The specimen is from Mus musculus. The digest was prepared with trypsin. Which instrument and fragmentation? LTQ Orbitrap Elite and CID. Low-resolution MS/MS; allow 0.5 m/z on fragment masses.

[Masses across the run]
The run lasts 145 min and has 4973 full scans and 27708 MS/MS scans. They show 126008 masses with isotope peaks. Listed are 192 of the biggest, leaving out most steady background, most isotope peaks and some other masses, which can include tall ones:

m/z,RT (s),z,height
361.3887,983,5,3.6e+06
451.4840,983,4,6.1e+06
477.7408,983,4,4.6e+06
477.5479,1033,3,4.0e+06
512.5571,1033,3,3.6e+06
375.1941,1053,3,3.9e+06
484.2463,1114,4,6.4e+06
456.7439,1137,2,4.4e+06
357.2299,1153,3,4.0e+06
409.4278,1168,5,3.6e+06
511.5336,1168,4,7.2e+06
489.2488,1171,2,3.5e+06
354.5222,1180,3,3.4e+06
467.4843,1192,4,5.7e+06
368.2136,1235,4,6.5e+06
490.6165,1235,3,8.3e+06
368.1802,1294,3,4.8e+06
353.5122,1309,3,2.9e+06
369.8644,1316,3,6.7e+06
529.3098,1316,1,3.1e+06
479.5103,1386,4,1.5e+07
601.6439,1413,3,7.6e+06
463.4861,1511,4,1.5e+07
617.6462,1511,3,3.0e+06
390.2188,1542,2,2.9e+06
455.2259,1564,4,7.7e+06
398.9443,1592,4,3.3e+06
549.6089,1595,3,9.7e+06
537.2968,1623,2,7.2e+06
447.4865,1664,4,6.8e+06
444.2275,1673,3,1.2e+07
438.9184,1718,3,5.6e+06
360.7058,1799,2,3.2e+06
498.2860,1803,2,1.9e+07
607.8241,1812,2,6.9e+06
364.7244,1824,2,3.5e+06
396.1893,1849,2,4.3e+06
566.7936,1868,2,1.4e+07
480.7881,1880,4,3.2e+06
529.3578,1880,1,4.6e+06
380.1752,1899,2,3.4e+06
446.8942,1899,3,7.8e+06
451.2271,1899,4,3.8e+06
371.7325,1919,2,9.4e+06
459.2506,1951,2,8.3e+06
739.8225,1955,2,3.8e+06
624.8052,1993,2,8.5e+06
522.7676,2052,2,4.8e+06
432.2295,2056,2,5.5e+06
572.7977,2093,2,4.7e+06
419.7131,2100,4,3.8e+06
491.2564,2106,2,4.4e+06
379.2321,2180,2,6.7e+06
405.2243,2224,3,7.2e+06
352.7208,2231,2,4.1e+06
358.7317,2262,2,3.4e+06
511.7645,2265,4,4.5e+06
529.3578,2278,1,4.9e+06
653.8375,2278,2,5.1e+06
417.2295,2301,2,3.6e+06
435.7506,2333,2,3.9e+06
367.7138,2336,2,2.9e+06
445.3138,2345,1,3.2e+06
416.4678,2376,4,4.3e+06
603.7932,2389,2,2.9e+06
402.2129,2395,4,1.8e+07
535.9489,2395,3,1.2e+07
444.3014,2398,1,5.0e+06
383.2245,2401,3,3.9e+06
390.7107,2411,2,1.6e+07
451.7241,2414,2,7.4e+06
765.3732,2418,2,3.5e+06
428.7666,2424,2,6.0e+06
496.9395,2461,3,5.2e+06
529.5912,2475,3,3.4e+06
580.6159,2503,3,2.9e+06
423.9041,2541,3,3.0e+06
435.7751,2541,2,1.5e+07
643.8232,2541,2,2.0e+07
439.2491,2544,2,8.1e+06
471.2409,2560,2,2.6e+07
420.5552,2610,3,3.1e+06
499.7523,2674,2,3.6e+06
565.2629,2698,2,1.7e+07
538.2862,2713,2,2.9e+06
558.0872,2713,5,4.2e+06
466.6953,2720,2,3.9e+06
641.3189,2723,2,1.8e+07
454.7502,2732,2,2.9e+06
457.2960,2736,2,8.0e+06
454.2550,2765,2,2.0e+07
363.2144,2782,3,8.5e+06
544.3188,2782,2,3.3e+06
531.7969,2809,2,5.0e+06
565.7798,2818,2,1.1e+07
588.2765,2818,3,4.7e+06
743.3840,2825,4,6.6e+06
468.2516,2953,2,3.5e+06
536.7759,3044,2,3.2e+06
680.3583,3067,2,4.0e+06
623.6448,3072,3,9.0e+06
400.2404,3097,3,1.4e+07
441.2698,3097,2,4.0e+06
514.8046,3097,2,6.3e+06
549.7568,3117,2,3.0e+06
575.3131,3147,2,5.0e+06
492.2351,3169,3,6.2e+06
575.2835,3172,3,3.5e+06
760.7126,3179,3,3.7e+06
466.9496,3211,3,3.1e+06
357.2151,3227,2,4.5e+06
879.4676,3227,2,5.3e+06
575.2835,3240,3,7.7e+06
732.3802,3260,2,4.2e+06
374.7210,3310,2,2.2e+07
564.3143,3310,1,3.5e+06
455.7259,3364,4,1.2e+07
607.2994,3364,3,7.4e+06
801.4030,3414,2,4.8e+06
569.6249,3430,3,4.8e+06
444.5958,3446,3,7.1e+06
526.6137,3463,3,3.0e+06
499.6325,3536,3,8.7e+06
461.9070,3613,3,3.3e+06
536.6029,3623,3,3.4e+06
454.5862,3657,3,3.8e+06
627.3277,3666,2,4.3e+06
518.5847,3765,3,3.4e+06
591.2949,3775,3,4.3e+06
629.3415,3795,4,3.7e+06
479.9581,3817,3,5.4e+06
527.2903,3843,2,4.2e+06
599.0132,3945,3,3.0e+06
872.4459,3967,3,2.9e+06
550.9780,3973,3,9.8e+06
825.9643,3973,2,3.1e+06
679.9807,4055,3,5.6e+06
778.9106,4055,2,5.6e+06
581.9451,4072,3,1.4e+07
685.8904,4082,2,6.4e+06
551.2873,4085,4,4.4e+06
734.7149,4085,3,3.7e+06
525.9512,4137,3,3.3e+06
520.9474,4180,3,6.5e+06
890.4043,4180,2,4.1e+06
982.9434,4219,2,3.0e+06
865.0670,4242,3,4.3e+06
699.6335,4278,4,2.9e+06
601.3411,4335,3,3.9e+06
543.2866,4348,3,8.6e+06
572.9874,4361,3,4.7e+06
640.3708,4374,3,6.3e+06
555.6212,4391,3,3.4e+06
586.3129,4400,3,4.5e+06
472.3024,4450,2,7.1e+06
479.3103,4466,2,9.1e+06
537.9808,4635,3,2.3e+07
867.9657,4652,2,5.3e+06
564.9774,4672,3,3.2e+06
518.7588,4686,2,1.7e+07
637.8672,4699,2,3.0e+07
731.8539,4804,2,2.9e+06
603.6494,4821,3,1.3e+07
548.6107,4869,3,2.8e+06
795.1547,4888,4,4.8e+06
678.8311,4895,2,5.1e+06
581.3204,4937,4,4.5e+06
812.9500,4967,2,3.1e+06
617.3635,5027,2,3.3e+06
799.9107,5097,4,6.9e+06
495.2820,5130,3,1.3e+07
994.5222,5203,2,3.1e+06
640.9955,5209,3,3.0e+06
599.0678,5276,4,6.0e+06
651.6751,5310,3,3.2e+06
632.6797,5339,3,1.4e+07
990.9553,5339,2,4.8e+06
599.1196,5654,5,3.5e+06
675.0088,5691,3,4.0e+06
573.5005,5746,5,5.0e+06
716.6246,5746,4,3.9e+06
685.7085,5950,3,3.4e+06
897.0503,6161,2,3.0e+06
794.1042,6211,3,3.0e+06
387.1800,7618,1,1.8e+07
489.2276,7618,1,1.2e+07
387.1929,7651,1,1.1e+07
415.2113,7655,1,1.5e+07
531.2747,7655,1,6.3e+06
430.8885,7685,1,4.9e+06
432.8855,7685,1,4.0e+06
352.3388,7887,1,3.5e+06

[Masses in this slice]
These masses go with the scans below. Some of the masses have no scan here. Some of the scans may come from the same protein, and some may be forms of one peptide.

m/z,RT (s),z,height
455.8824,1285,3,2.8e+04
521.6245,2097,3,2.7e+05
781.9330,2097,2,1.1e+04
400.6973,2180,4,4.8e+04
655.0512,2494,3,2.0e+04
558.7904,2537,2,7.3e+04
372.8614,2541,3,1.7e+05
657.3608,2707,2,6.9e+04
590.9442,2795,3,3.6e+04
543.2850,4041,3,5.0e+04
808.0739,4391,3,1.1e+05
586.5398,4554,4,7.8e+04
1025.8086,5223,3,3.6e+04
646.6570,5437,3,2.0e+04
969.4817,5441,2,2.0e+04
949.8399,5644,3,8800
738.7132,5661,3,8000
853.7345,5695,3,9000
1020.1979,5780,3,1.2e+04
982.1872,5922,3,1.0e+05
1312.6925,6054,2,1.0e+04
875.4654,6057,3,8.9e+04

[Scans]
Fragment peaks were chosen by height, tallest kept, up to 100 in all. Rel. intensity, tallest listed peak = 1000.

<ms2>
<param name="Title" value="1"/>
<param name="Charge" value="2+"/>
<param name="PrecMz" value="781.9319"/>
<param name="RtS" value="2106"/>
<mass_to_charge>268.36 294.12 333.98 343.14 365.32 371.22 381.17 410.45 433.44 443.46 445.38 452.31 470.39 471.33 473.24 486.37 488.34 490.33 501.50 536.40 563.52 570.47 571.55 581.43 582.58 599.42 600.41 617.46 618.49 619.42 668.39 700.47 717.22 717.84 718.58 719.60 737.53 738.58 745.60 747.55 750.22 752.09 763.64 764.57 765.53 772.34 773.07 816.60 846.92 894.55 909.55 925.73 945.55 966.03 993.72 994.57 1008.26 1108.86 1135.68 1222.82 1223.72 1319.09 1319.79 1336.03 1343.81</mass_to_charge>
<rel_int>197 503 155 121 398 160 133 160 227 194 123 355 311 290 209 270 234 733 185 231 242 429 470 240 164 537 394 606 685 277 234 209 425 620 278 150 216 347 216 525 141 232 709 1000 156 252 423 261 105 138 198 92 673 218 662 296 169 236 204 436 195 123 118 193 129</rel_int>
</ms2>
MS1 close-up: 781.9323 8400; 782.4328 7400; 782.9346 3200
Proposed peptides:
  KVINDFVEKGTQGK - 0.99
From: Alpha-1-antitrypsin 1-1 (Serpina1a, P07758) (or a close relative)
Matched peaks: y(5) (490.33) | y(6) (618.49) | b(8) (945.55) | y(9) (993.72) | y(7) (747.55) | y(11) (1222.82) | b(5) (570.47) | p-H2O^2+ (773.07) | y(9) 13C (994.57) | y(6) 13C (619.42) | b(7) (816.60) | y(10) (1108.86) | y(12)^2+ (668.39) | y(4) (433.44) | b(6)-NH3 (700.47) | y(11) 13C (1223.72) | y(12) (1336.03)

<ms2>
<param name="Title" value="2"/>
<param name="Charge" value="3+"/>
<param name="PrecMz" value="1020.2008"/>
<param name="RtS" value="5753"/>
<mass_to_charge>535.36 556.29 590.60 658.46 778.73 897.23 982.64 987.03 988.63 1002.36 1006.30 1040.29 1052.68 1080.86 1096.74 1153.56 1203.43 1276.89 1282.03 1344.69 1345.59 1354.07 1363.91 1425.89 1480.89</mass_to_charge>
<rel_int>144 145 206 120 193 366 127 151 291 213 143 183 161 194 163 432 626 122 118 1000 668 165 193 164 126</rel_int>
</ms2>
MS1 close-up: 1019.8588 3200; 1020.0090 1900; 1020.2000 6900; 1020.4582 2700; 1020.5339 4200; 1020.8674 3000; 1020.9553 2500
Proposed peptides:
  LAADPSVVNLGQ[Deamidated]GFPDISPPSYVKEELSK - 0.45
  LAADPSVVNLGQGFPDISPPSYVKEELSK picked at isotope +1 - 0.30
  LAADPSVVN[Deamidated]LGQGFPDISPPSYVKEELSK - 0.10
From: Kynurenine--oxoglutarate transaminase 3 (Kyat3, Q71RI9), if the peptide is right
Matched peaks, taking the likeliest candidate: y(25)^2+ (1344.69) | y(22)^2+ (1203.43) | y(21)^2+ (1153.56) | y(25)^3+ (897.23) | y(10)^2+ (590.60) | y(12) (1363.91) | y(19)^2+ (1040.29) | y(20)^2+ (1096.74) | y(28)^3+ (982.64) | y(11) (1276.89)

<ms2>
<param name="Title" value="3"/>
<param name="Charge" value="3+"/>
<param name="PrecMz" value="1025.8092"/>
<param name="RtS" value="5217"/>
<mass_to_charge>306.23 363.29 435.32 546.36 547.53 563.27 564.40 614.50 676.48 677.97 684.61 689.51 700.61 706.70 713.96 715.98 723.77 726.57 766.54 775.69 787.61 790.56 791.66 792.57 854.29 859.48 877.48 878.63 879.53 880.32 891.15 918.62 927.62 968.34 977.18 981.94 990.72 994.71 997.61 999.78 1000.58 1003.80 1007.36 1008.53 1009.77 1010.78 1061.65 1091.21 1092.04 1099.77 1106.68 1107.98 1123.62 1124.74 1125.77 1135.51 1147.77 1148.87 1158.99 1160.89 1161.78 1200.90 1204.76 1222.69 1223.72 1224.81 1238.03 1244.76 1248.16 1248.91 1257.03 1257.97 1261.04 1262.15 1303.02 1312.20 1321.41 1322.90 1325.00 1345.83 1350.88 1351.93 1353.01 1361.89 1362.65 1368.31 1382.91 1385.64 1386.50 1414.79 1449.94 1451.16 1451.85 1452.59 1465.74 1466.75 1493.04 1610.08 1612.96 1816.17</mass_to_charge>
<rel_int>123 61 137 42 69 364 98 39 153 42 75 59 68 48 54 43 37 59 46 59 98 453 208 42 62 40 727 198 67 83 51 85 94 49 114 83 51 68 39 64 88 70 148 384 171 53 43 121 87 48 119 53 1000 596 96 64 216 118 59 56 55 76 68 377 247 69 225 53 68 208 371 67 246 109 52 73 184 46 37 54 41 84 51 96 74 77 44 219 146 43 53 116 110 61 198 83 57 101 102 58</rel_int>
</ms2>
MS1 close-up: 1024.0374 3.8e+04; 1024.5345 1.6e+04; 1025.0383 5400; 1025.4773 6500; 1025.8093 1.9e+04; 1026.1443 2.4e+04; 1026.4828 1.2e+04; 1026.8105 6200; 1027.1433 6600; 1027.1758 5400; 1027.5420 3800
Proposed peptides:
  LKEAQNTC[Carbamidomethyl]AMLTTFN[Deamidated]EVDMSNIQEMR - 0.30
  LKEAQN[Deamidated]TC[Carbamidomethyl]AMLTTFNEVDMSNIQEMR - 0.30
  LKEAQ[Deamidated]NTC[Carbamidomethyl]AMLTTFNEVDMSNIQEMR - 0.10
The fragments leave the site open.
From: Dihydrolipoyllysine-residue succinyltransferase component of 2-oxoglutarate dehydrogenase complex, mitochondrial (Dlst, Q9D2G2), if the peptide is right
Matched peaks, taking the likeliest candidate: y(9) (1123.62) | y(7) (877.48) | y(9) 13C (1124.74) | y(6) (790.56) | y(8) (1008.53) | y(10) (1222.69) | b(22)^2+ (1257.03) | y(4) (563.27) | y(10) 13C (1223.72) | b(24)^2+ (1385.64) | b(10) (1147.77) | y(6) 13C (791.66) | y(7) 13C (878.63) | b(23)^2+ (1321.41) | y(5) (676.48) | y(3) (435.32) | y(2) (306.23) | b(19)-H2O^2+ (1091.21) | y(9)-NH3 (1106.68) | b(10) 13C (1148.87) | b(25)^2+ (1451.16) | b(17)^2+ (977.18) | b(14) (1610.08) | y(4) 13C (564.40) | b(12) (1361.89) | b(16)^2+ or b(8)-H2O (927.62) | b(16)-H2O^2+ (918.62) | y(11) (1351.93) | b(21)^2+ (1200.90) | b(6) (684.61) | y(10)-H2O (1204.76) | y(11) 13C (1353.01) | y(4)-NH3 (546.36) | y(7)-H2O (859.48)

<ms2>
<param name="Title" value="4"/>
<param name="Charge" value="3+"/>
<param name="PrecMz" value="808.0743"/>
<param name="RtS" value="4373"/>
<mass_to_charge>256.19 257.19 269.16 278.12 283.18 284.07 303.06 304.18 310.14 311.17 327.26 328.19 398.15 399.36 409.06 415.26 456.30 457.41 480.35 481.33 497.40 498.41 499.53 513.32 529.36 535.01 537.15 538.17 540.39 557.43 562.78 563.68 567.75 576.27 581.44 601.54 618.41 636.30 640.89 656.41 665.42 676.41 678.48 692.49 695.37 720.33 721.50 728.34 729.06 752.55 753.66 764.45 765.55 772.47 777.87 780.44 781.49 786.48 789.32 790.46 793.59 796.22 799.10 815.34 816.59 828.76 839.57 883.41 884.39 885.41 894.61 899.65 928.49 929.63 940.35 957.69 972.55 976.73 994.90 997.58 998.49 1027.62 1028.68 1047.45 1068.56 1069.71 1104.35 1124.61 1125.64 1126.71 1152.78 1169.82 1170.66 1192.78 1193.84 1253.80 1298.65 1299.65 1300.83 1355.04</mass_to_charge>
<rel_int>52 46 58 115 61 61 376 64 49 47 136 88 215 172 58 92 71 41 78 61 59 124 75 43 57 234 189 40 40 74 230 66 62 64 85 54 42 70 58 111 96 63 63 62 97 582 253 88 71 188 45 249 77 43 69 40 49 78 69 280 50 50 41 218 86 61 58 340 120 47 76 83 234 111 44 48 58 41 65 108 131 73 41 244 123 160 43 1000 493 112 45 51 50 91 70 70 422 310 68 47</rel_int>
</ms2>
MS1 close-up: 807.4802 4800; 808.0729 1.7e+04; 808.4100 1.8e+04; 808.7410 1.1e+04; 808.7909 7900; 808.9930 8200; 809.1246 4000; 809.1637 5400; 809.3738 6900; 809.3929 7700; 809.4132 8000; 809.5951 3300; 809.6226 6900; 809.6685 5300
Proposed peptides:
  [Carbamidomethyl]-RLETYYNATEPVISFYDKR - 0.70
From: Adenylate kinase isoenzyme 1 (Ak1, Q9R0Y5), if the peptide is right
Matched peaks: y(9) or b(18)^2+ (1124.61) | b(5) (720.33) | b(10) (1298.65) | y(2) (303.06) | b(6) (883.41) | b(10) 13C (1299.65) | b(5) 13C (721.50) | b(8)^2+ (535.01) | y(7) (928.49) | y(9)^2+ (562.78) | y(6) (815.34) | b(2) (327.26) | b(8) (1068.56) | b(6) 13C (884.39) | y(7) 13C (929.63) | y(16)^3+ (656.41) | b(7) (997.58) | y(5) (728.34) | y(4) (581.44) | b(4) (557.43) | y(8) (1027.62) | b(3) (456.30) | y(10) (1253.80) | b(2)-NH3 (310.14) | y(8) 13C (1028.68)

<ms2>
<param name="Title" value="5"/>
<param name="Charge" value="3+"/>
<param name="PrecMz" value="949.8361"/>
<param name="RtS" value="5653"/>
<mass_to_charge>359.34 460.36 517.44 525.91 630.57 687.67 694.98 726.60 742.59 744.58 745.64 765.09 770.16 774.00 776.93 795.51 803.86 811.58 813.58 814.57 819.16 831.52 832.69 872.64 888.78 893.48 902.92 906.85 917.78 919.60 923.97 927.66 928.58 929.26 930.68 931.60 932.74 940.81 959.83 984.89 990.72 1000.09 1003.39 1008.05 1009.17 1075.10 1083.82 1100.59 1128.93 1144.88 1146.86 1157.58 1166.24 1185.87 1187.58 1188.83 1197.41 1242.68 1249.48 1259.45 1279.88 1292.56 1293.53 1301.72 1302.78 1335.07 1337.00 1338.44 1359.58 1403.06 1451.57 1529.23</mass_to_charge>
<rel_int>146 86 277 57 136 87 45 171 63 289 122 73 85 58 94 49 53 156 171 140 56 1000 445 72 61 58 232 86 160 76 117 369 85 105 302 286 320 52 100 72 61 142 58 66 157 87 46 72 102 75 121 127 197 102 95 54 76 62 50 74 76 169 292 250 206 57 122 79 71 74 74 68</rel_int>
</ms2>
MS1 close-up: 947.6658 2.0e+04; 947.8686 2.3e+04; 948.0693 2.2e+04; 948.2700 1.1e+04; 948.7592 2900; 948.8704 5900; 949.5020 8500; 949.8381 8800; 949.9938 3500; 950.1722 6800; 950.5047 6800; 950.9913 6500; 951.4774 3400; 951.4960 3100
Proposed peptides:
  KGTITIQDTGIGMTQ[Deamidated]EELVSNLGTIAR - 0.80
  KGTITIQDTGIGMTQEELVSNLGTIAR picked at isotope +1 - 0.05
Either deamidation, or the instrument picked a heavier isotope.
From: Heat shock protein 75 kDa, mitochondrial (Trap1, Q9CQN1)
Matched peaks, taking the likeliest candidate: y(8) (831.52) | y(8) 13C (832.69) | y(9) (930.68) | y(7) (744.58) | y(5) (517.44) | y(12) or b(25)^2+ (1301.72) | b(17)^2+ (902.92) | b(22)^2+ (1166.24) | y(7)-H2O (726.60) | y(8)-H2O (813.58) | b(19)^2+ (1009.17) | y(3) (359.34) | b(19)-H2O^2+ (1000.09) | y(6) (630.57) | y(7) 13C (745.64) | b(23)-H2O^2+ or b(12) (1185.87) | b(18)^2+ (959.83) | y(4) (460.36) | b(15)-H2O^2+ (765.09) | b(7) (742.59) | b(15)^2+ (774.00)

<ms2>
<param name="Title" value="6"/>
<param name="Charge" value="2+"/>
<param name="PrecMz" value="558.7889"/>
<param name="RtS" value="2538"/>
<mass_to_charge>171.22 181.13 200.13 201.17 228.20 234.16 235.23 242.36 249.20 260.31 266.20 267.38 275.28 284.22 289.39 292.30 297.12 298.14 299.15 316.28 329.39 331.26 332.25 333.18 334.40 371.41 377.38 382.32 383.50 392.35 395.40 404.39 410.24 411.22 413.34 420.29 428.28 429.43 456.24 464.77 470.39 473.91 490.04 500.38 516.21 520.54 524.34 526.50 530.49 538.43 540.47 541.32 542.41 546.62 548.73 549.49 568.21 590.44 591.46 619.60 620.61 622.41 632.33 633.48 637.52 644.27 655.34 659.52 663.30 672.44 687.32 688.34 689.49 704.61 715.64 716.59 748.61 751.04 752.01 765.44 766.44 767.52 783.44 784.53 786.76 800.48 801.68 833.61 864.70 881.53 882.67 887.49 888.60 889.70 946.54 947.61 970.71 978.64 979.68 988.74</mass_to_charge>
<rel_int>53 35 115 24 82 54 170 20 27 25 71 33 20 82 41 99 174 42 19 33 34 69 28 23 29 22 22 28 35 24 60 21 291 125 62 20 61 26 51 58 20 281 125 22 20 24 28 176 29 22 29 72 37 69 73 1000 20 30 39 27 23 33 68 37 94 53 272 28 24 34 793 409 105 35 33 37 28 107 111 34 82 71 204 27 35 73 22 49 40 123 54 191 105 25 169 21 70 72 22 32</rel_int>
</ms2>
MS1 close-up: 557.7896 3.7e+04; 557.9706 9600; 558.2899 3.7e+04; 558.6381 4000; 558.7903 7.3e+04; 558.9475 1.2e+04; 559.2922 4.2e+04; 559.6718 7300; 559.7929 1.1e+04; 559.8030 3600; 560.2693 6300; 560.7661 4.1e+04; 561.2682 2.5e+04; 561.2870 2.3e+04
Proposed peptides:
  GLYQELEHK - 0.99
From: Inactive ADP-ribosyltransferase ARH2 (Adprhl1, Q8BGK2)
Matched peaks: p-H2O^2+ (549.49) | b(6)-NH3 (687.32) | b(6)-NH3 13C (688.34) | y(7)^2+ (473.91) | y(5) (655.34) | y(6) (783.44) | y(4) (526.50) | y(7) (946.54) | y(2) (284.22) | y(6)-NH3 (766.44) | y(2)-H2O (266.20) | y(3) (413.34) | b(2) (171.22) | y(6)-H2O (765.44) | b(3)-H2O (316.28) | y(6) 13C (784.53) | y(7) 13C (947.61)

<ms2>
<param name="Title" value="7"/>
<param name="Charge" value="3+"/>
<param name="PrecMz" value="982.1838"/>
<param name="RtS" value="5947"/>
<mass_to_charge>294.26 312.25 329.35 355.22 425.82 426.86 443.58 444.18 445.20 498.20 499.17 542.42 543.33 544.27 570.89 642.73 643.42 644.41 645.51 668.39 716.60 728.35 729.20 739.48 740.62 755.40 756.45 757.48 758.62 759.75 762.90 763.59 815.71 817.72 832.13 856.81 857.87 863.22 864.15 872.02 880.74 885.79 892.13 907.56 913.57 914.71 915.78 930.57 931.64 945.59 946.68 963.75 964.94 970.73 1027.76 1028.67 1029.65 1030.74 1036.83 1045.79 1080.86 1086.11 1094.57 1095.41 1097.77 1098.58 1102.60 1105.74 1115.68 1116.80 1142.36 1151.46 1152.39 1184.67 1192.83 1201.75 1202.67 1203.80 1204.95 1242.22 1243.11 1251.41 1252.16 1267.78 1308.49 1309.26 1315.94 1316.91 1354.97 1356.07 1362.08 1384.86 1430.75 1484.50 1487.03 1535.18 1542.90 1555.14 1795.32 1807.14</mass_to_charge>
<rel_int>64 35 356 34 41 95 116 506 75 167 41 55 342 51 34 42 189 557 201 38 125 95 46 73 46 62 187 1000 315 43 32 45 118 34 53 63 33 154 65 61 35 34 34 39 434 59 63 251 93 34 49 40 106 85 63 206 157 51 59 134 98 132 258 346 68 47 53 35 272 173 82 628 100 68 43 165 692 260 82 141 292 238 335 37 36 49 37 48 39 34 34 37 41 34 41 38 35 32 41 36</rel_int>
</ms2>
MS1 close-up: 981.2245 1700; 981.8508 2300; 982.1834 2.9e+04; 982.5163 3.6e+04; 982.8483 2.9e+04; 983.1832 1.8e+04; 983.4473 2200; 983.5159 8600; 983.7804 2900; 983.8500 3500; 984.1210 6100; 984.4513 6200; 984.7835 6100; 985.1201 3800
Proposed peptides:
  YRIPADVDPLTITSSLSSDGVLTVN[Deamidated]GPR - 0.90
From: Alpha-crystallin B chain (Cryab, P23927)
Matched peaks: y(7) (757.48) | y(12) (1202.67) | b(22)^2+ (1151.46) | y(6) (644.41) | y(4) (444.18) | y(9) (913.57) | y(3) (329.35) | y(5) (543.33) | y(7) 13C (758.62) | y(11) (1115.68) | y(12) 13C (1203.80) | b(21)^2+ (1094.57) | b(8) (930.57) | b(24)^2+ (1251.41) | y(10) (1028.67) | y(6) 13C (645.51) | y(11) 13C (1116.80) | b(23)^2+ (1201.75) | y(10) 13C (1029.65) | b(16)-H2O^2+ (863.22) | b(24)-H2O^2+ (1242.22) | b(15)^2+ (815.71) | b(13)^2+ (728.35) | b(8) 13C (931.64) | b(22)-H2O^2+ (1142.36) | y(4) 13C (445.20) | y(7)-H2O (739.48) | y(12)-H2O (1184.67) | b(17)^2+ (915.78) | b(16)^2+ (872.02) | y(9) 13C (914.71) | y(5) 13C (544.27) | y(7)-H2O 13C (740.62) | y(3)-NH3 (312.25) | b(14) (1542.90) | b(10)^2+ (570.89)

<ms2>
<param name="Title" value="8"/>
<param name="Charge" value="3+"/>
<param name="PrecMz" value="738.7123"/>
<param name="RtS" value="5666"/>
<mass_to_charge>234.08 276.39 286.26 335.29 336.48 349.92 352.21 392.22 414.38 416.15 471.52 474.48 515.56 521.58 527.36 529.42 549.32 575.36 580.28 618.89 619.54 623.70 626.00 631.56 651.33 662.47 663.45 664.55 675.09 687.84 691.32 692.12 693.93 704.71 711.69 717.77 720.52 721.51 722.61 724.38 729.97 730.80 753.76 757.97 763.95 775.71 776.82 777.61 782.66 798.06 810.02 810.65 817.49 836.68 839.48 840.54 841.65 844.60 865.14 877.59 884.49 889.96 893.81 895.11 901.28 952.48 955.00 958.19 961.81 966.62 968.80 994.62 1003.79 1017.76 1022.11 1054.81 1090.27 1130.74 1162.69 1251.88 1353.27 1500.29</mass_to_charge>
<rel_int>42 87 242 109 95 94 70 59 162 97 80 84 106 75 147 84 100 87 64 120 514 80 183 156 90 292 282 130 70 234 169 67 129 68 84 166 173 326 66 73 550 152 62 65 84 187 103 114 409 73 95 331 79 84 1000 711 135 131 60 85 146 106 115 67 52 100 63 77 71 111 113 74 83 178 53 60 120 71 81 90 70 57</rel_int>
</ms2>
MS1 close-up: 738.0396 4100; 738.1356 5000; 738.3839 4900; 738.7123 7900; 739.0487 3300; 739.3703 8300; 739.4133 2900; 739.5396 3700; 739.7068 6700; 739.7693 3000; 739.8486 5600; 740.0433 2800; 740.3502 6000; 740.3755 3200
Proposed peptides:
  FKAAMLLGSVGDALGYGNIC[Carbamidomethyl]R picked at isotope +1 - 0.99
From: Inactive ADP-ribosyltransferase ARH2 (Adprhl1, Q8BGK2)
Matched peaks: y(7) (839.48) | y(5) (619.54) | y(6) (782.66) | b(6) (662.47) | b(7) (775.71) | b(13)^2+ (631.56) | y(2) (335.29) | b(5) (549.32) | y(8) (952.48) | b(2) (276.39) | a(5) (521.58) | b(16)^2+ (798.06)

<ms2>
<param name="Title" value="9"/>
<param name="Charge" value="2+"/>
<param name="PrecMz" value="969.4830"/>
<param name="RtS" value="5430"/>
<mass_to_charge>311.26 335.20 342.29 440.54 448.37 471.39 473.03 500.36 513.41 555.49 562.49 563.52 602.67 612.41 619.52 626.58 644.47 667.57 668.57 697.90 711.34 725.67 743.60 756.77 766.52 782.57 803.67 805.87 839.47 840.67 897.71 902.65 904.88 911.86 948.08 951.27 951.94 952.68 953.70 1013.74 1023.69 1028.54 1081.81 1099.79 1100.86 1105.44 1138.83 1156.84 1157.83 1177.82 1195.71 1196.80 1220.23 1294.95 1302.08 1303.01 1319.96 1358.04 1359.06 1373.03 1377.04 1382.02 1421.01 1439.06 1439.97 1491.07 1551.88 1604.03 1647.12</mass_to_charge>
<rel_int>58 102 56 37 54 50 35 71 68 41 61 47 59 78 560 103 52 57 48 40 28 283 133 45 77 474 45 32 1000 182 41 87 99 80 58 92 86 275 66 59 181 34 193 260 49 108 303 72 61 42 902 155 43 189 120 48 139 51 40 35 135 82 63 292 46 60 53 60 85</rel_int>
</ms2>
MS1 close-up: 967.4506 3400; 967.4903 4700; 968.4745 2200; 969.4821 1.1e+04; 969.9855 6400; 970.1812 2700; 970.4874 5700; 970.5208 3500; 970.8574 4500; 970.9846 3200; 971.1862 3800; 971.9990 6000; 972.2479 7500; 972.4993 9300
Proposed peptides:
  AAMLLGSVGDALGYGNIC[Carbamidomethyl]R - 0.99
From: Inactive ADP-ribosyltransferase ARH2 (Adprhl1, Q8BGK2)
Matched peaks: y(7) (839.47) | y(11) (1195.71) | y(5) (619.52) | y(6) (782.57) | y(10) (1138.83) | y(14) (1439.06) | b(8)-H2O (725.67) | y(8) (952.68) | b(12) (1099.79) | b(12)-H2O (1081.81) | y(12) (1294.95) | y(9) (1023.69) | y(11) 13C (1196.80) | b(14) (1319.96) | b(15) (1377.04) | b(8) (743.60) | b(7)-H2O (626.58) | y(2) (335.20) | y(16)-H2O (1647.12) | y(13) (1382.02) | b(13) (1156.84) | b(5) (500.36) | y(8) 13C (953.70) | y(14)-H2O (1421.01) | y(4) (562.49) | b(13) 13C (1157.83) | b(17) (1604.03) | b(16) (1491.07) | y(3) (448.37) | y(15) (1551.88) | b(7) (644.47) | b(12) 13C (1100.86) | y(14) 13C (1439.97) | y(11)-H2O (1177.82) | b(10)-H2O (897.71)

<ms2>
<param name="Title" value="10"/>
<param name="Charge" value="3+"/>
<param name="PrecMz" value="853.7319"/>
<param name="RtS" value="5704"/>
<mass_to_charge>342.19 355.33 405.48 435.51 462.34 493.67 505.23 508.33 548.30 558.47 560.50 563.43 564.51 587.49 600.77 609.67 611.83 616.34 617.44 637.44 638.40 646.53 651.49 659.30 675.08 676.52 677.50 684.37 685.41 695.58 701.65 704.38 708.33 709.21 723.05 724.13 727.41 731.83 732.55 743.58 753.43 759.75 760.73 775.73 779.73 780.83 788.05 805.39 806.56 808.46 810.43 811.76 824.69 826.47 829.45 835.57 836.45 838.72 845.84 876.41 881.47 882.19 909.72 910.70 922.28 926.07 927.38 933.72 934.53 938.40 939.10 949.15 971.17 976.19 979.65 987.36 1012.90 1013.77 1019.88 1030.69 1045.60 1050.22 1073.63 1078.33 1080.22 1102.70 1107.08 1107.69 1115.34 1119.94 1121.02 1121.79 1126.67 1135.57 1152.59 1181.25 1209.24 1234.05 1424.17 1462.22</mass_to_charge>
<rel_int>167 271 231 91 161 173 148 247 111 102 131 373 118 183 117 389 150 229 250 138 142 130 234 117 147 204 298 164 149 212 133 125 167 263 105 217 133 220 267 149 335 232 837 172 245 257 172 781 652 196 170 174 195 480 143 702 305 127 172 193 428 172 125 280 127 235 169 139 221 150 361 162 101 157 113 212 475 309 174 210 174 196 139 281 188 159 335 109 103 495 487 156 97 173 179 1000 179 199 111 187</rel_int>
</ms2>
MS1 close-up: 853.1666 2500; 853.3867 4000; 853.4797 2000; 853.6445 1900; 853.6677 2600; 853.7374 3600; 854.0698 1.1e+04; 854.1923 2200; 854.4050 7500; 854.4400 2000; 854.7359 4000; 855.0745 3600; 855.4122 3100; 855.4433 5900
Proposed peptides:
  AAFDMFDADGGGD[Carbamidomethyl]ISVKELGTVMR - 0.40
  AAFDMFDAD[Carbamidomethyl]GGGDISVKELGTVMR - 0.30
The fragments leave the site open.
From: Troponin C, skeletal muscle (Tnnc2, P20801), if the peptide is right
Matched peaks, taking the likeliest candidate: y(7) (805.39) | y(10) (1119.94) | y(19)^2+ (1012.90) | y(17)^2+ (881.47) | y(5) (563.43) | y(18)^2+ (939.10) | y(20)^2+ or b(21)^2+ (1078.33) | y(3) or b(4) (405.48) | y(13)^2+ (731.83) | y(6) (676.52) | y(22)^2+ (1209.24) | y(21)^2+ (1135.57) | y(10)-NH3 (1102.70) | y(8) (933.72) | y(5) 13C (564.51)

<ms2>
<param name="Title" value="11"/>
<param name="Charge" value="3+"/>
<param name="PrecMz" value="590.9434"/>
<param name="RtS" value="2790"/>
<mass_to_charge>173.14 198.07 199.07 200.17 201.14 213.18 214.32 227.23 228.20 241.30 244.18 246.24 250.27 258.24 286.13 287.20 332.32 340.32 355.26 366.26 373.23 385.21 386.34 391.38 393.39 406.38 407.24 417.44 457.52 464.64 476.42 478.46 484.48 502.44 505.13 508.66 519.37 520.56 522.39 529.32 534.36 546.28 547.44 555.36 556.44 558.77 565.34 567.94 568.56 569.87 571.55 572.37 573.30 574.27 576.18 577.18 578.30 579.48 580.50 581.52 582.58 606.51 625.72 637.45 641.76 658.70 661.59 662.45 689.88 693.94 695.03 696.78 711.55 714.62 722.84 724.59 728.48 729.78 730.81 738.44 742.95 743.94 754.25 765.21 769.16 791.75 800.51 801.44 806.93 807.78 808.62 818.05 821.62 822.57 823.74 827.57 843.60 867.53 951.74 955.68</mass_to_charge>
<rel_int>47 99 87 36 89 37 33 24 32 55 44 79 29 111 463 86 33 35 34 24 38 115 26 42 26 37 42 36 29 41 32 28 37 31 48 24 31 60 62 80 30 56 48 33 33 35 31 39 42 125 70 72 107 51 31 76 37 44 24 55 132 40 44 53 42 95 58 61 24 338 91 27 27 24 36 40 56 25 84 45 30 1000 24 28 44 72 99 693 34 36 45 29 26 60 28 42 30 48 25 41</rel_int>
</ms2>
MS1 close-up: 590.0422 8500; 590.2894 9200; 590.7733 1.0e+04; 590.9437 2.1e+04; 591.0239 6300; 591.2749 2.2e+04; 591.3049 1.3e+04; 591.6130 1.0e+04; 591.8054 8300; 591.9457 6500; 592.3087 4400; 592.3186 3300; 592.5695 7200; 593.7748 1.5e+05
Proposed peptides:
  [Carbamidomethyl]-IDVAEEEKYDM[Oxidation]EVK - 0.60
  ID[Carbamidomethyl]VAEEEKYDM[Oxidation]EVK - 0.10
The fragments leave the site open.
From: Troponin I, fast skeletal muscle (Tnni2, P13412), if the peptide is right
Matched peaks, taking the likeliest candidate: b(2) (286.13) | y(11)^2+ (693.94) | b(3) (385.21) | a(2) (258.24) | y(6) (800.51) | y(10)^2+ (658.70) | y(8)^2+ (529.32) | y(2) (246.24) | y(4) (522.39) | b(3) 13C (386.34)

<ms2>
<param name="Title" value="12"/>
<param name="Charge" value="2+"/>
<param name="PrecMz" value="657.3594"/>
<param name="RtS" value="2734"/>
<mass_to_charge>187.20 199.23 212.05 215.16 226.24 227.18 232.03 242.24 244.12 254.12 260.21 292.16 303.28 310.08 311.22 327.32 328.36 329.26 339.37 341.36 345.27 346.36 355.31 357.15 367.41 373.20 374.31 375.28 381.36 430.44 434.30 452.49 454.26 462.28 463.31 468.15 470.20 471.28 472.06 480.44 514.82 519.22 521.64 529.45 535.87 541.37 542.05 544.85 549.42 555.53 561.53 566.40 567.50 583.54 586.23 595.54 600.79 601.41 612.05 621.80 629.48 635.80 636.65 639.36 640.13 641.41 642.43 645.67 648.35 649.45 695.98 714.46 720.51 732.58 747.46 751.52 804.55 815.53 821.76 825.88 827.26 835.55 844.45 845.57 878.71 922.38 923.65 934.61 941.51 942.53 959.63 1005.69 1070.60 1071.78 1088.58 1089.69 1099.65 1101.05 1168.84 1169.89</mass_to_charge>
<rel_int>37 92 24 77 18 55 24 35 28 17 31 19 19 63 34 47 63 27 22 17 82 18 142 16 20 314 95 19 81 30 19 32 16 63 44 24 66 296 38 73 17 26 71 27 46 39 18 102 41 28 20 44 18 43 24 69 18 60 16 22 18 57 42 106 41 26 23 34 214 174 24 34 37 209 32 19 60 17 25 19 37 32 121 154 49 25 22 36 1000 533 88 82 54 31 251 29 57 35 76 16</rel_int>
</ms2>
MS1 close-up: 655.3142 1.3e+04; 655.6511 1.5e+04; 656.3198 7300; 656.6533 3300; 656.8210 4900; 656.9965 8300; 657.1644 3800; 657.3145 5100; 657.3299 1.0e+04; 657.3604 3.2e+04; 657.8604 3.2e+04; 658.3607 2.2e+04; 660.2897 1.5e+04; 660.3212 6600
Proposed peptides:
  ITGTPPPEFVQK - 0.99
From: Mitogen-activated protein kinase 12 (Mapk12, O08911)
Matched peaks: y(8) (941.51) | y(8) 13C (942.53) | b(4) (373.20) | y(8)^2+ (471.28) | p-H2O^2+ (648.35) | b(4)-H2O (355.31) | y(7) (844.45) | a(4) (345.27) | b(2) (215.16) | b(5) (470.20) | y(10) (1099.65) | a(2) (187.20) | y(6) (747.46) | a(3) (244.12) | b(9)-H2O (922.38)

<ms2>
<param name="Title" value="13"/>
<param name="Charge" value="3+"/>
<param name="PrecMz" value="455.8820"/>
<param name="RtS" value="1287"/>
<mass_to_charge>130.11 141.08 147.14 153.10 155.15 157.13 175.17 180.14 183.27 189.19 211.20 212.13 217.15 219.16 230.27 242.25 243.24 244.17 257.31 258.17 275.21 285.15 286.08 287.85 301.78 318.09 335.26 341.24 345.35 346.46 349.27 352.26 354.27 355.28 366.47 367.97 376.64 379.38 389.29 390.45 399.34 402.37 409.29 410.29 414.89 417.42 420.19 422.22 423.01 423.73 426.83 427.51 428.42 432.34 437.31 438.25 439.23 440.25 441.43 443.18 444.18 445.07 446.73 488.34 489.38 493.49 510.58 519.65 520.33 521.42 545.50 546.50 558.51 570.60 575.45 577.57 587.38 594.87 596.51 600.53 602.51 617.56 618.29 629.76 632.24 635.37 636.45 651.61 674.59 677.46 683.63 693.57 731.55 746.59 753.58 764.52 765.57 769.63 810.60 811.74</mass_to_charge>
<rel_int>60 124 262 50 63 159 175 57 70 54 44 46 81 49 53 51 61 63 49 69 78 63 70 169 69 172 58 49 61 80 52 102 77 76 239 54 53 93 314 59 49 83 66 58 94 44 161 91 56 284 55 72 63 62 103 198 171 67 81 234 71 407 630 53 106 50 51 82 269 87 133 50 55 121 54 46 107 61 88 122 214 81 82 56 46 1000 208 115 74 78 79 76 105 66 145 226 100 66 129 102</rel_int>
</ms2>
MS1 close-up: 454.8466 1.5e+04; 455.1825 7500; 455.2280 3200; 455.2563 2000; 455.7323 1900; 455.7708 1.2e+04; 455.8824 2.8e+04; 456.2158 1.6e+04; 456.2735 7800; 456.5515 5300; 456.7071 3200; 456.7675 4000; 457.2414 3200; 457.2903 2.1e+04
Proposed peptides:
  SSKE[Carbamidomethyl]LEDMNQK - 0.35
  SSK[Carbamidomethyl]ELEDMNQK - 0.30
The fragments leave the site open.
From: Troponin I, fast skeletal muscle (Tnni2, P13412), if the peptide is right
Matched peaks, taking the likeliest candidate: y(5) (635.37) | y(3) (389.29) | b(7)^2+ (423.73) | y(4) (520.33) | y(1) (147.14) | b(6)^2+ (366.47) | y(6) (764.52) | y(5) 13C (636.45) | b(2) (175.17) | b(2)-H2O (157.13) | b(4) or b(8)^2+ (489.38) | b(6) (731.55) | y(6) 13C (765.57) | b(7)-H2O^2+ (414.89) | y(9)^2+ (596.51) | y(4) 13C (521.42) | y(5)-NH3 (618.29) | b(5)^2+ (301.78) | y(3) 13C (390.45)

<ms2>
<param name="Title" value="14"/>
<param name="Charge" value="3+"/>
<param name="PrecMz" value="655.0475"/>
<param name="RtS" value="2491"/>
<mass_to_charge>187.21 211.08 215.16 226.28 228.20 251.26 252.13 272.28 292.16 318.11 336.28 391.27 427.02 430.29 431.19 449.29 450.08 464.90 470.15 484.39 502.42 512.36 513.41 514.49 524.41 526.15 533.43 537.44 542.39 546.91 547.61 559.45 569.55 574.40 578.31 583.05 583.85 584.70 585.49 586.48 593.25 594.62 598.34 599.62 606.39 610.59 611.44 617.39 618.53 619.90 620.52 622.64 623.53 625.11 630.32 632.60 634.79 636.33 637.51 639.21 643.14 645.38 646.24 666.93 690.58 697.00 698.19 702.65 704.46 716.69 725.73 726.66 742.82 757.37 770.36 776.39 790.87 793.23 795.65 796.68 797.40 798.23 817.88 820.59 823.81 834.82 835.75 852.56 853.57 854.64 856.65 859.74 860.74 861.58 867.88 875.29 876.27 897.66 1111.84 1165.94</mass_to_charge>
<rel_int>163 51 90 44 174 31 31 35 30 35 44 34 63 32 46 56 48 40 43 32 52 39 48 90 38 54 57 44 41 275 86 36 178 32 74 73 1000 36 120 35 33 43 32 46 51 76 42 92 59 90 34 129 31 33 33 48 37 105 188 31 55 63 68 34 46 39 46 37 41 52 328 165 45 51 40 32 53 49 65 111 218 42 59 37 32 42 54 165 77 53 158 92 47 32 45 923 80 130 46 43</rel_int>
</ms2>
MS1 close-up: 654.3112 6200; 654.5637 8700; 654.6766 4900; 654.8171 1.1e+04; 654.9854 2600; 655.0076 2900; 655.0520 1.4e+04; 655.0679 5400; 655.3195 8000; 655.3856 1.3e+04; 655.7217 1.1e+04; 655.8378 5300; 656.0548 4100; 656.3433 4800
Proposed peptides: unidentified

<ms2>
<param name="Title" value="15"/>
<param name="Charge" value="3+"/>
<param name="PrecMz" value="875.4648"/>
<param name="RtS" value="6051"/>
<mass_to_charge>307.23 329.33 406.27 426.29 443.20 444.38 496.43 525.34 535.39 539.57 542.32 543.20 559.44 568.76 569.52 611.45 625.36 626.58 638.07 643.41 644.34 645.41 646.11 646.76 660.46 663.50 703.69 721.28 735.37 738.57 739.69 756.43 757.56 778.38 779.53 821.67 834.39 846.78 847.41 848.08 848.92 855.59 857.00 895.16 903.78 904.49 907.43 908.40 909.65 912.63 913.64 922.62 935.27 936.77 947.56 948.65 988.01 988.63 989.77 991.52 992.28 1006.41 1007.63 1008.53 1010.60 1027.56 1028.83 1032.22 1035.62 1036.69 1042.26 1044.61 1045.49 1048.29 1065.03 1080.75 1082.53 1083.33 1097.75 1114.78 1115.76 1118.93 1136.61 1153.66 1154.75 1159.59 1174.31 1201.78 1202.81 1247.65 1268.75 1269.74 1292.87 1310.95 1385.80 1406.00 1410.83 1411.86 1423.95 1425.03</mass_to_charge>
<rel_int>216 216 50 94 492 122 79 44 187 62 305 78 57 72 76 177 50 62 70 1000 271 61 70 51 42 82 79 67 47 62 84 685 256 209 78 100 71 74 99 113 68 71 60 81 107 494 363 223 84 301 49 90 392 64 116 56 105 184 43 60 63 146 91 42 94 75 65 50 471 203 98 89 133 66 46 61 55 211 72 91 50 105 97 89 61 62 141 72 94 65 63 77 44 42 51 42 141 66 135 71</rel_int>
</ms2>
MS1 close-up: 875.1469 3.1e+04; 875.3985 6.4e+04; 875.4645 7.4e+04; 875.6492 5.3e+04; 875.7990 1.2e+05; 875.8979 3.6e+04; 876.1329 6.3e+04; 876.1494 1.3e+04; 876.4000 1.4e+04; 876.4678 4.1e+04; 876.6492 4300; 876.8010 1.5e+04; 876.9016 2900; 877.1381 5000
Proposed peptides:
  IPADVDPLTITSSLSSDGVLTVNGPR - 0.99
From: Alpha-crystallin B chain (Cryab, P23927)
Matched peaks: y(6) (643.41) | y(7) (756.43) | b(9)-H2O (904.49) | y(4) (443.20) | b(10) (1035.62) | b(19)^2+ (935.27) | y(5) (542.32) | y(9) (912.63) | y(6) 13C (644.34) | y(7) 13C (757.56) | y(3) (329.33) | b(10) 13C (1036.69) | b(6) (611.45) | b(14) (1423.95) | y(4) 13C (444.38) | b(17)-H2O^2+ (848.08) | b(8) (821.67) | b(21)^2+ (1042.26) | b(11) (1136.61) | y(4)-NH3 (426.29) | y(10)-NH3 (1010.60) | y(11) or y(22)^2+ (1114.78) | b(9) (922.62) | b(5) (496.43) | y(5) 13C (543.20) | y(10) (1027.56) | y(12) (1201.78) | b(14) 13C (1425.03) | y(8) (855.59) | y(7)-H2O (738.57) | b(17)^2+ (857.00) | y(6)-H2O (625.36) | y(9) 13C (913.64) | y(21)^2+ (1065.03) | y(5)-NH3 (525.34)

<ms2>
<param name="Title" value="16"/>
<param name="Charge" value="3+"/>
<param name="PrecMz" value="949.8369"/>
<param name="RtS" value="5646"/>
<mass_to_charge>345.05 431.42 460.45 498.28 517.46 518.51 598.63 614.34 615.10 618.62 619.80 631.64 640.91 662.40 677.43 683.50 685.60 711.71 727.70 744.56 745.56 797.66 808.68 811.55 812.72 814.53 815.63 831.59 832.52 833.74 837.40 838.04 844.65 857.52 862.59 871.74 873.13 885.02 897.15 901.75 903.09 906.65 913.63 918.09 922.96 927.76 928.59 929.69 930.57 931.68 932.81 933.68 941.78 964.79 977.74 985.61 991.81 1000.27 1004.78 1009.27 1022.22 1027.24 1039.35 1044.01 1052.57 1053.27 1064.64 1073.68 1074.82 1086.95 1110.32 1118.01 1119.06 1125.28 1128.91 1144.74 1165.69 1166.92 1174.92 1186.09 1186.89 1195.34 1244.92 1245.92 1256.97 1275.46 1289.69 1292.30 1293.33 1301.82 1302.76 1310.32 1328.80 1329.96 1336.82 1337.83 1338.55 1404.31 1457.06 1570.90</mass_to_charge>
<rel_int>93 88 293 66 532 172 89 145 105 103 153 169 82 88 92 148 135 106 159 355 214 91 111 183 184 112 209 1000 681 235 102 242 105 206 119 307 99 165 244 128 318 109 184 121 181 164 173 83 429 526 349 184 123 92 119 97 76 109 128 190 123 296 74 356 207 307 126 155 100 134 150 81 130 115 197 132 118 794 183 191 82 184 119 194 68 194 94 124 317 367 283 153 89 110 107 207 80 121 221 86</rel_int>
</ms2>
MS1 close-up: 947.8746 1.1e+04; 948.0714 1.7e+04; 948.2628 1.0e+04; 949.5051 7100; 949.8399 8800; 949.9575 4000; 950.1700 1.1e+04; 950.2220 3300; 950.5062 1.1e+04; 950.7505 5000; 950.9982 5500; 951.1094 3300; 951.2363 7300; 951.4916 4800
Proposed peptides:
  KGTITIQDTGIGMTQEELVSNLGTIAR picked at isotope +1 - 0.70
  KGTITIQDTGIGMTQ[Deamidated]EELVSNLGTIAR - 0.15
Either deamidation, or the instrument picked a heavier isotope.
From: Heat shock protein 75 kDa, mitochondrial (Trap1, Q9CQN1)
Matched peaks, taking the likeliest candidate: y(8) (831.59) | y(8) 13C (832.52) | y(5) (517.46) | y(9) (930.57) | y(12) (1301.82) | y(7) (744.56) | y(20)^2+ (1053.27) | y(4) (460.45) | y(12) 13C (1302.76) | b(16)^2+ (838.04) | y(7) 13C (745.56) | b(8) (857.52) | y(9)-NH3 (913.63) | y(5) 13C (518.51) | b(25)-H2O^2+ (1292.30) | b(24)^2+ (1244.92) | b(22)^2+ (1165.69) | y(8)-NH3 (814.53) | b(26)^2+ (1336.82)

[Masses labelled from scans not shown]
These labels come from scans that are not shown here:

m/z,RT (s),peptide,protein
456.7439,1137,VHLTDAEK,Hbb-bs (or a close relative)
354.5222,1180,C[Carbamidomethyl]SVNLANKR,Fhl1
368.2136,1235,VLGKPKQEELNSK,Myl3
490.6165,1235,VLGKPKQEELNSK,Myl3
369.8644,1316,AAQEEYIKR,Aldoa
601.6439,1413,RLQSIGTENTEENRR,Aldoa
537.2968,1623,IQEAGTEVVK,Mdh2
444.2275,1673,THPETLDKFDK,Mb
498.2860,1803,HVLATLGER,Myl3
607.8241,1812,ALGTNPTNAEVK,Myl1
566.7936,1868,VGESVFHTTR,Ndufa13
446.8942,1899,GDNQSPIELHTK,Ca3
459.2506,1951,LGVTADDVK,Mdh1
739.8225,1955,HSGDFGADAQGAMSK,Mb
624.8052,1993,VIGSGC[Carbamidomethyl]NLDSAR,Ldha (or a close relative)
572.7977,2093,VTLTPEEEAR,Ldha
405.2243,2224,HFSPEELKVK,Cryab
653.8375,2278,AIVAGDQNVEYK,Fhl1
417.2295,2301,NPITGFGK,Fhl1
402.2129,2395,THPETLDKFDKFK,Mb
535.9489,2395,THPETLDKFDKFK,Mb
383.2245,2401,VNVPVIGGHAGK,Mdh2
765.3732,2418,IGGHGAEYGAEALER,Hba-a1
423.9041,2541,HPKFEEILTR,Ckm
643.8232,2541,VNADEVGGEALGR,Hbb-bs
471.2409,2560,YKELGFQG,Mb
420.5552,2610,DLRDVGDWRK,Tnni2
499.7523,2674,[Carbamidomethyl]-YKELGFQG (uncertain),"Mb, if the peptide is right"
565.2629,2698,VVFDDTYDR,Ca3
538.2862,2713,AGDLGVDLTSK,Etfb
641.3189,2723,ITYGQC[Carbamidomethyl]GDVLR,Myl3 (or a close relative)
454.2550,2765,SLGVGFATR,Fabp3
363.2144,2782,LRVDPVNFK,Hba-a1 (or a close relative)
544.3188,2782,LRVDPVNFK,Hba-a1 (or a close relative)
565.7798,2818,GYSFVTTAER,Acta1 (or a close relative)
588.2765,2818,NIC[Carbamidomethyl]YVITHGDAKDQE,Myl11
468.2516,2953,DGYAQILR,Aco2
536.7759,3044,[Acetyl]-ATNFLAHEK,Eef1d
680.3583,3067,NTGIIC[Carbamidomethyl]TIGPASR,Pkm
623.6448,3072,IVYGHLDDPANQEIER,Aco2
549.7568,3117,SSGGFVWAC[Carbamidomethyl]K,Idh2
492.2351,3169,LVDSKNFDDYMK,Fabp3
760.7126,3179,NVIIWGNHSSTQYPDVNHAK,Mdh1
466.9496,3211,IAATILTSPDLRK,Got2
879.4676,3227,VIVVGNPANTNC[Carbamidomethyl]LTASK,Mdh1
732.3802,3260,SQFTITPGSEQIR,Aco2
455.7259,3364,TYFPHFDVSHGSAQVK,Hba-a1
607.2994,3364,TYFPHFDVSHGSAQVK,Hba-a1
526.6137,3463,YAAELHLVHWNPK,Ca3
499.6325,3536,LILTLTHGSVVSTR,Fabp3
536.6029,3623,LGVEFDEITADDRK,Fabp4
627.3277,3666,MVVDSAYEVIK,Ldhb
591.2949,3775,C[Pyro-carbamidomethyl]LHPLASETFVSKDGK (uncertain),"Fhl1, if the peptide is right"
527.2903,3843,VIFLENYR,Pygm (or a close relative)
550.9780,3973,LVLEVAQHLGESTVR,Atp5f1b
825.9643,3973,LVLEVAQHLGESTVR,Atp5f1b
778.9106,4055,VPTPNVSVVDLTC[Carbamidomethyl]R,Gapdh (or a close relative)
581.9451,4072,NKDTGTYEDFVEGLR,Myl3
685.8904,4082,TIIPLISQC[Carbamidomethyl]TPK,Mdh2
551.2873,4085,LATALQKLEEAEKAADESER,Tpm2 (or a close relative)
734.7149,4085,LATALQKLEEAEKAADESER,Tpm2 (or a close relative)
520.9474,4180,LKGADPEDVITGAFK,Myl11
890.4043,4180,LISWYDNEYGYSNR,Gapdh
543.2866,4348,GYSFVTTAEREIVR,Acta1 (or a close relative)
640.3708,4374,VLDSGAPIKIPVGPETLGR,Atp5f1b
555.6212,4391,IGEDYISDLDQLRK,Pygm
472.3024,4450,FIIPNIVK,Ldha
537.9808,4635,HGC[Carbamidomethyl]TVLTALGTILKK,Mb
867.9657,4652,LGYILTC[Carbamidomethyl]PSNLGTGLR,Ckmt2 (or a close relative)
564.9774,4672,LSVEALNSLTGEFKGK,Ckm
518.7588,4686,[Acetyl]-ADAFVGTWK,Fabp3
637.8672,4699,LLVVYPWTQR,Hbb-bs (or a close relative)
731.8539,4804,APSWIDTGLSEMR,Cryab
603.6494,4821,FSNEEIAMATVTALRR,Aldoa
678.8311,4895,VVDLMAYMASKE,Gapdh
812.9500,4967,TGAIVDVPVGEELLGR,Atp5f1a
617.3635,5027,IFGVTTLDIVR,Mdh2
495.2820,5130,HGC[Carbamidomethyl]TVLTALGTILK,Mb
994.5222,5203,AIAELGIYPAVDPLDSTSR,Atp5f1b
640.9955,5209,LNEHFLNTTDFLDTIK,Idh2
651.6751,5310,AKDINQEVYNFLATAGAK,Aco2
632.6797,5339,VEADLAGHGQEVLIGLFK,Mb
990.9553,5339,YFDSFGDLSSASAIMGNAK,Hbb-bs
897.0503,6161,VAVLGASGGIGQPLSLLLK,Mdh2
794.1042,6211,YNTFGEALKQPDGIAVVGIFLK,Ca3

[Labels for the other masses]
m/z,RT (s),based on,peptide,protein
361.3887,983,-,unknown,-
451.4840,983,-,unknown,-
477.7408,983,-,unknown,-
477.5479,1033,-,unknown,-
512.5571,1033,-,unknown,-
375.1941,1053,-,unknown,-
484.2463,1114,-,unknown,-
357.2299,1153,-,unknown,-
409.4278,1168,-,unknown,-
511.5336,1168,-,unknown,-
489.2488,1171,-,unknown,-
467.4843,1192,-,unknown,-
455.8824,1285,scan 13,SSKE[Carbamidomethyl]LEDMNQK (only a guess),"Tnni2, if the peptide is right"
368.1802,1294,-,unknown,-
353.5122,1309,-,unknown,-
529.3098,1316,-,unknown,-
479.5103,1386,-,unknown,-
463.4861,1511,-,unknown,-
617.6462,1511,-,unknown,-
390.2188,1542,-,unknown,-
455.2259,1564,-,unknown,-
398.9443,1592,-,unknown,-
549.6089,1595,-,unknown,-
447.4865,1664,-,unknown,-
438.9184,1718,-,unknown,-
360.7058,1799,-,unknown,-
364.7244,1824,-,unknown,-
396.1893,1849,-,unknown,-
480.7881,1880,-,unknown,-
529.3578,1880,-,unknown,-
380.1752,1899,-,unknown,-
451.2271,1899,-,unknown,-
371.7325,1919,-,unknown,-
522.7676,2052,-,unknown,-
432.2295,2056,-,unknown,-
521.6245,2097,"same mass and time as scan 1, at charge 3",KVINDFVEKGTQGK,Serpina1a (or a close relative)
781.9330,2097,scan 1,KVINDFVEKGTQGK,Serpina1a (or a close relative)
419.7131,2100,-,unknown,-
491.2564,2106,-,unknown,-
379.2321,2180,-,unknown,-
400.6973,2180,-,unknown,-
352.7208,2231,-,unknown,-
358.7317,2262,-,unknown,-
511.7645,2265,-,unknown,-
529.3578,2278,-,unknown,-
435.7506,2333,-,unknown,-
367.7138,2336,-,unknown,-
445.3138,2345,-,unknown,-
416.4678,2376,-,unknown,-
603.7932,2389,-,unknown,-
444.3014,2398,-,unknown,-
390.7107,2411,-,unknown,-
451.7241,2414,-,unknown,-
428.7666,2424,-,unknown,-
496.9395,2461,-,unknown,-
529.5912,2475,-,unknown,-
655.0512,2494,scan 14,unknown,-
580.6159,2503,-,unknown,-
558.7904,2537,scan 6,GLYQELEHK,Adprhl1
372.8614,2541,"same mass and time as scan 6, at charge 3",GLYQELEHK,Adprhl1
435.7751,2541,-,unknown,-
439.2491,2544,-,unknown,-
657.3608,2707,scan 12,ITGTPPPEFVQK,Mapk12
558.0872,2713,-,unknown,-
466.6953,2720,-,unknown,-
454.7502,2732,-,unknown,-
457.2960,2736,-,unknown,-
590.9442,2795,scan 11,[Carbamidomethyl]-IDVAEEEKYDM[Oxidation]EVK (uncertain),"Tnni2, if the peptide is right"
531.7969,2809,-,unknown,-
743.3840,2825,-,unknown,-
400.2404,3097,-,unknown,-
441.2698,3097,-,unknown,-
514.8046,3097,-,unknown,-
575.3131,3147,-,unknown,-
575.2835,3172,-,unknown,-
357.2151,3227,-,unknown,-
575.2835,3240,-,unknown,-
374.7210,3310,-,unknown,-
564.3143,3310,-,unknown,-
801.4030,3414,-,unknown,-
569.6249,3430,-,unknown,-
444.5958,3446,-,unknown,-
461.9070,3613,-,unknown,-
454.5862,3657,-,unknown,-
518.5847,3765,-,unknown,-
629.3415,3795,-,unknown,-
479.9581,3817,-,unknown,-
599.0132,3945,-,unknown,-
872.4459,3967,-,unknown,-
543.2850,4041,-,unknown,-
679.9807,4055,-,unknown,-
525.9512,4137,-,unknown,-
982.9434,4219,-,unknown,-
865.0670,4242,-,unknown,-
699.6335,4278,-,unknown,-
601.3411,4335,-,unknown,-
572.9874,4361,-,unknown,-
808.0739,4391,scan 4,[Carbamidomethyl]-RLETYYNATEPVISFYDKR (uncertain),"Ak1, if the peptide is right"
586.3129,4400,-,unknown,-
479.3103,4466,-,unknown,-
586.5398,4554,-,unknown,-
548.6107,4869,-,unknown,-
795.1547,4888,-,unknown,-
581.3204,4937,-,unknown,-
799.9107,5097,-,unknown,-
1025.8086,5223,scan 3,LKEAQNTC[Carbamidomethyl]AMLTTFN[Deamidated]EVDMSNIQEMR (only a guess),"Dlst, if the peptide is right"
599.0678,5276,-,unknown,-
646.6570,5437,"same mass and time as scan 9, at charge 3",AAMLLGSVGDALGYGNIC[Carbamidomethyl]R,Adprhl1
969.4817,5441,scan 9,AAMLLGSVGDALGYGNIC[Carbamidomethyl]R,Adprhl1
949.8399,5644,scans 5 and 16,KGTITIQDTGIGMTQ[Deamidated]EELVSNLGTIAR (uncertain),Trap1
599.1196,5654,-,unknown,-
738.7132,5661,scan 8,FKAAMLLGSVGDALGYGNIC[Carbamidomethyl]R picked at isotope +1,Adprhl1
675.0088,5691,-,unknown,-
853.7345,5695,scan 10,AAFDMFDADGGGD[Carbamidomethyl]ISVKELGTVMR (only a guess),"Tnnc2, if the peptide is right"
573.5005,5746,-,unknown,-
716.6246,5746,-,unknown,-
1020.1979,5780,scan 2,LAADPSVVNLGQ[Deamidated]GFPDISPPSYVKEELSK (only a guess),"Kyat3, if the peptide is right"
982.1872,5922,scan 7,YRIPADVDPLTITSSLSSDGVLTVN[Deamidated]GPR,Cryab
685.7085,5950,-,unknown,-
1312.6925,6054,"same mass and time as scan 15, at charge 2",IPADVDPLTITSSLSSDGVLTVNGPR,Cryab
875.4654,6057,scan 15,IPADVDPLTITSSLSSDGVLTVNGPR,Cryab
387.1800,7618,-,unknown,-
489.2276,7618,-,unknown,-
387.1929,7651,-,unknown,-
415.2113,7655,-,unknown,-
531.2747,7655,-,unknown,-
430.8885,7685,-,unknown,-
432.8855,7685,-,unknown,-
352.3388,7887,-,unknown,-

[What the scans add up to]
- Scans 6, 8 and 9: 3 peptides of Inactive ADP-ribosyltransferase ARH2 (Adprhl1, Q8BGK2). These scans cover residues 4-24 and 327-335 of its 353 residues.
- Scans 7 and 15: 2 peptides of Alpha-crystallin B chain (Cryab, P23927). These scans cover residues 122-149 of its 175 residues.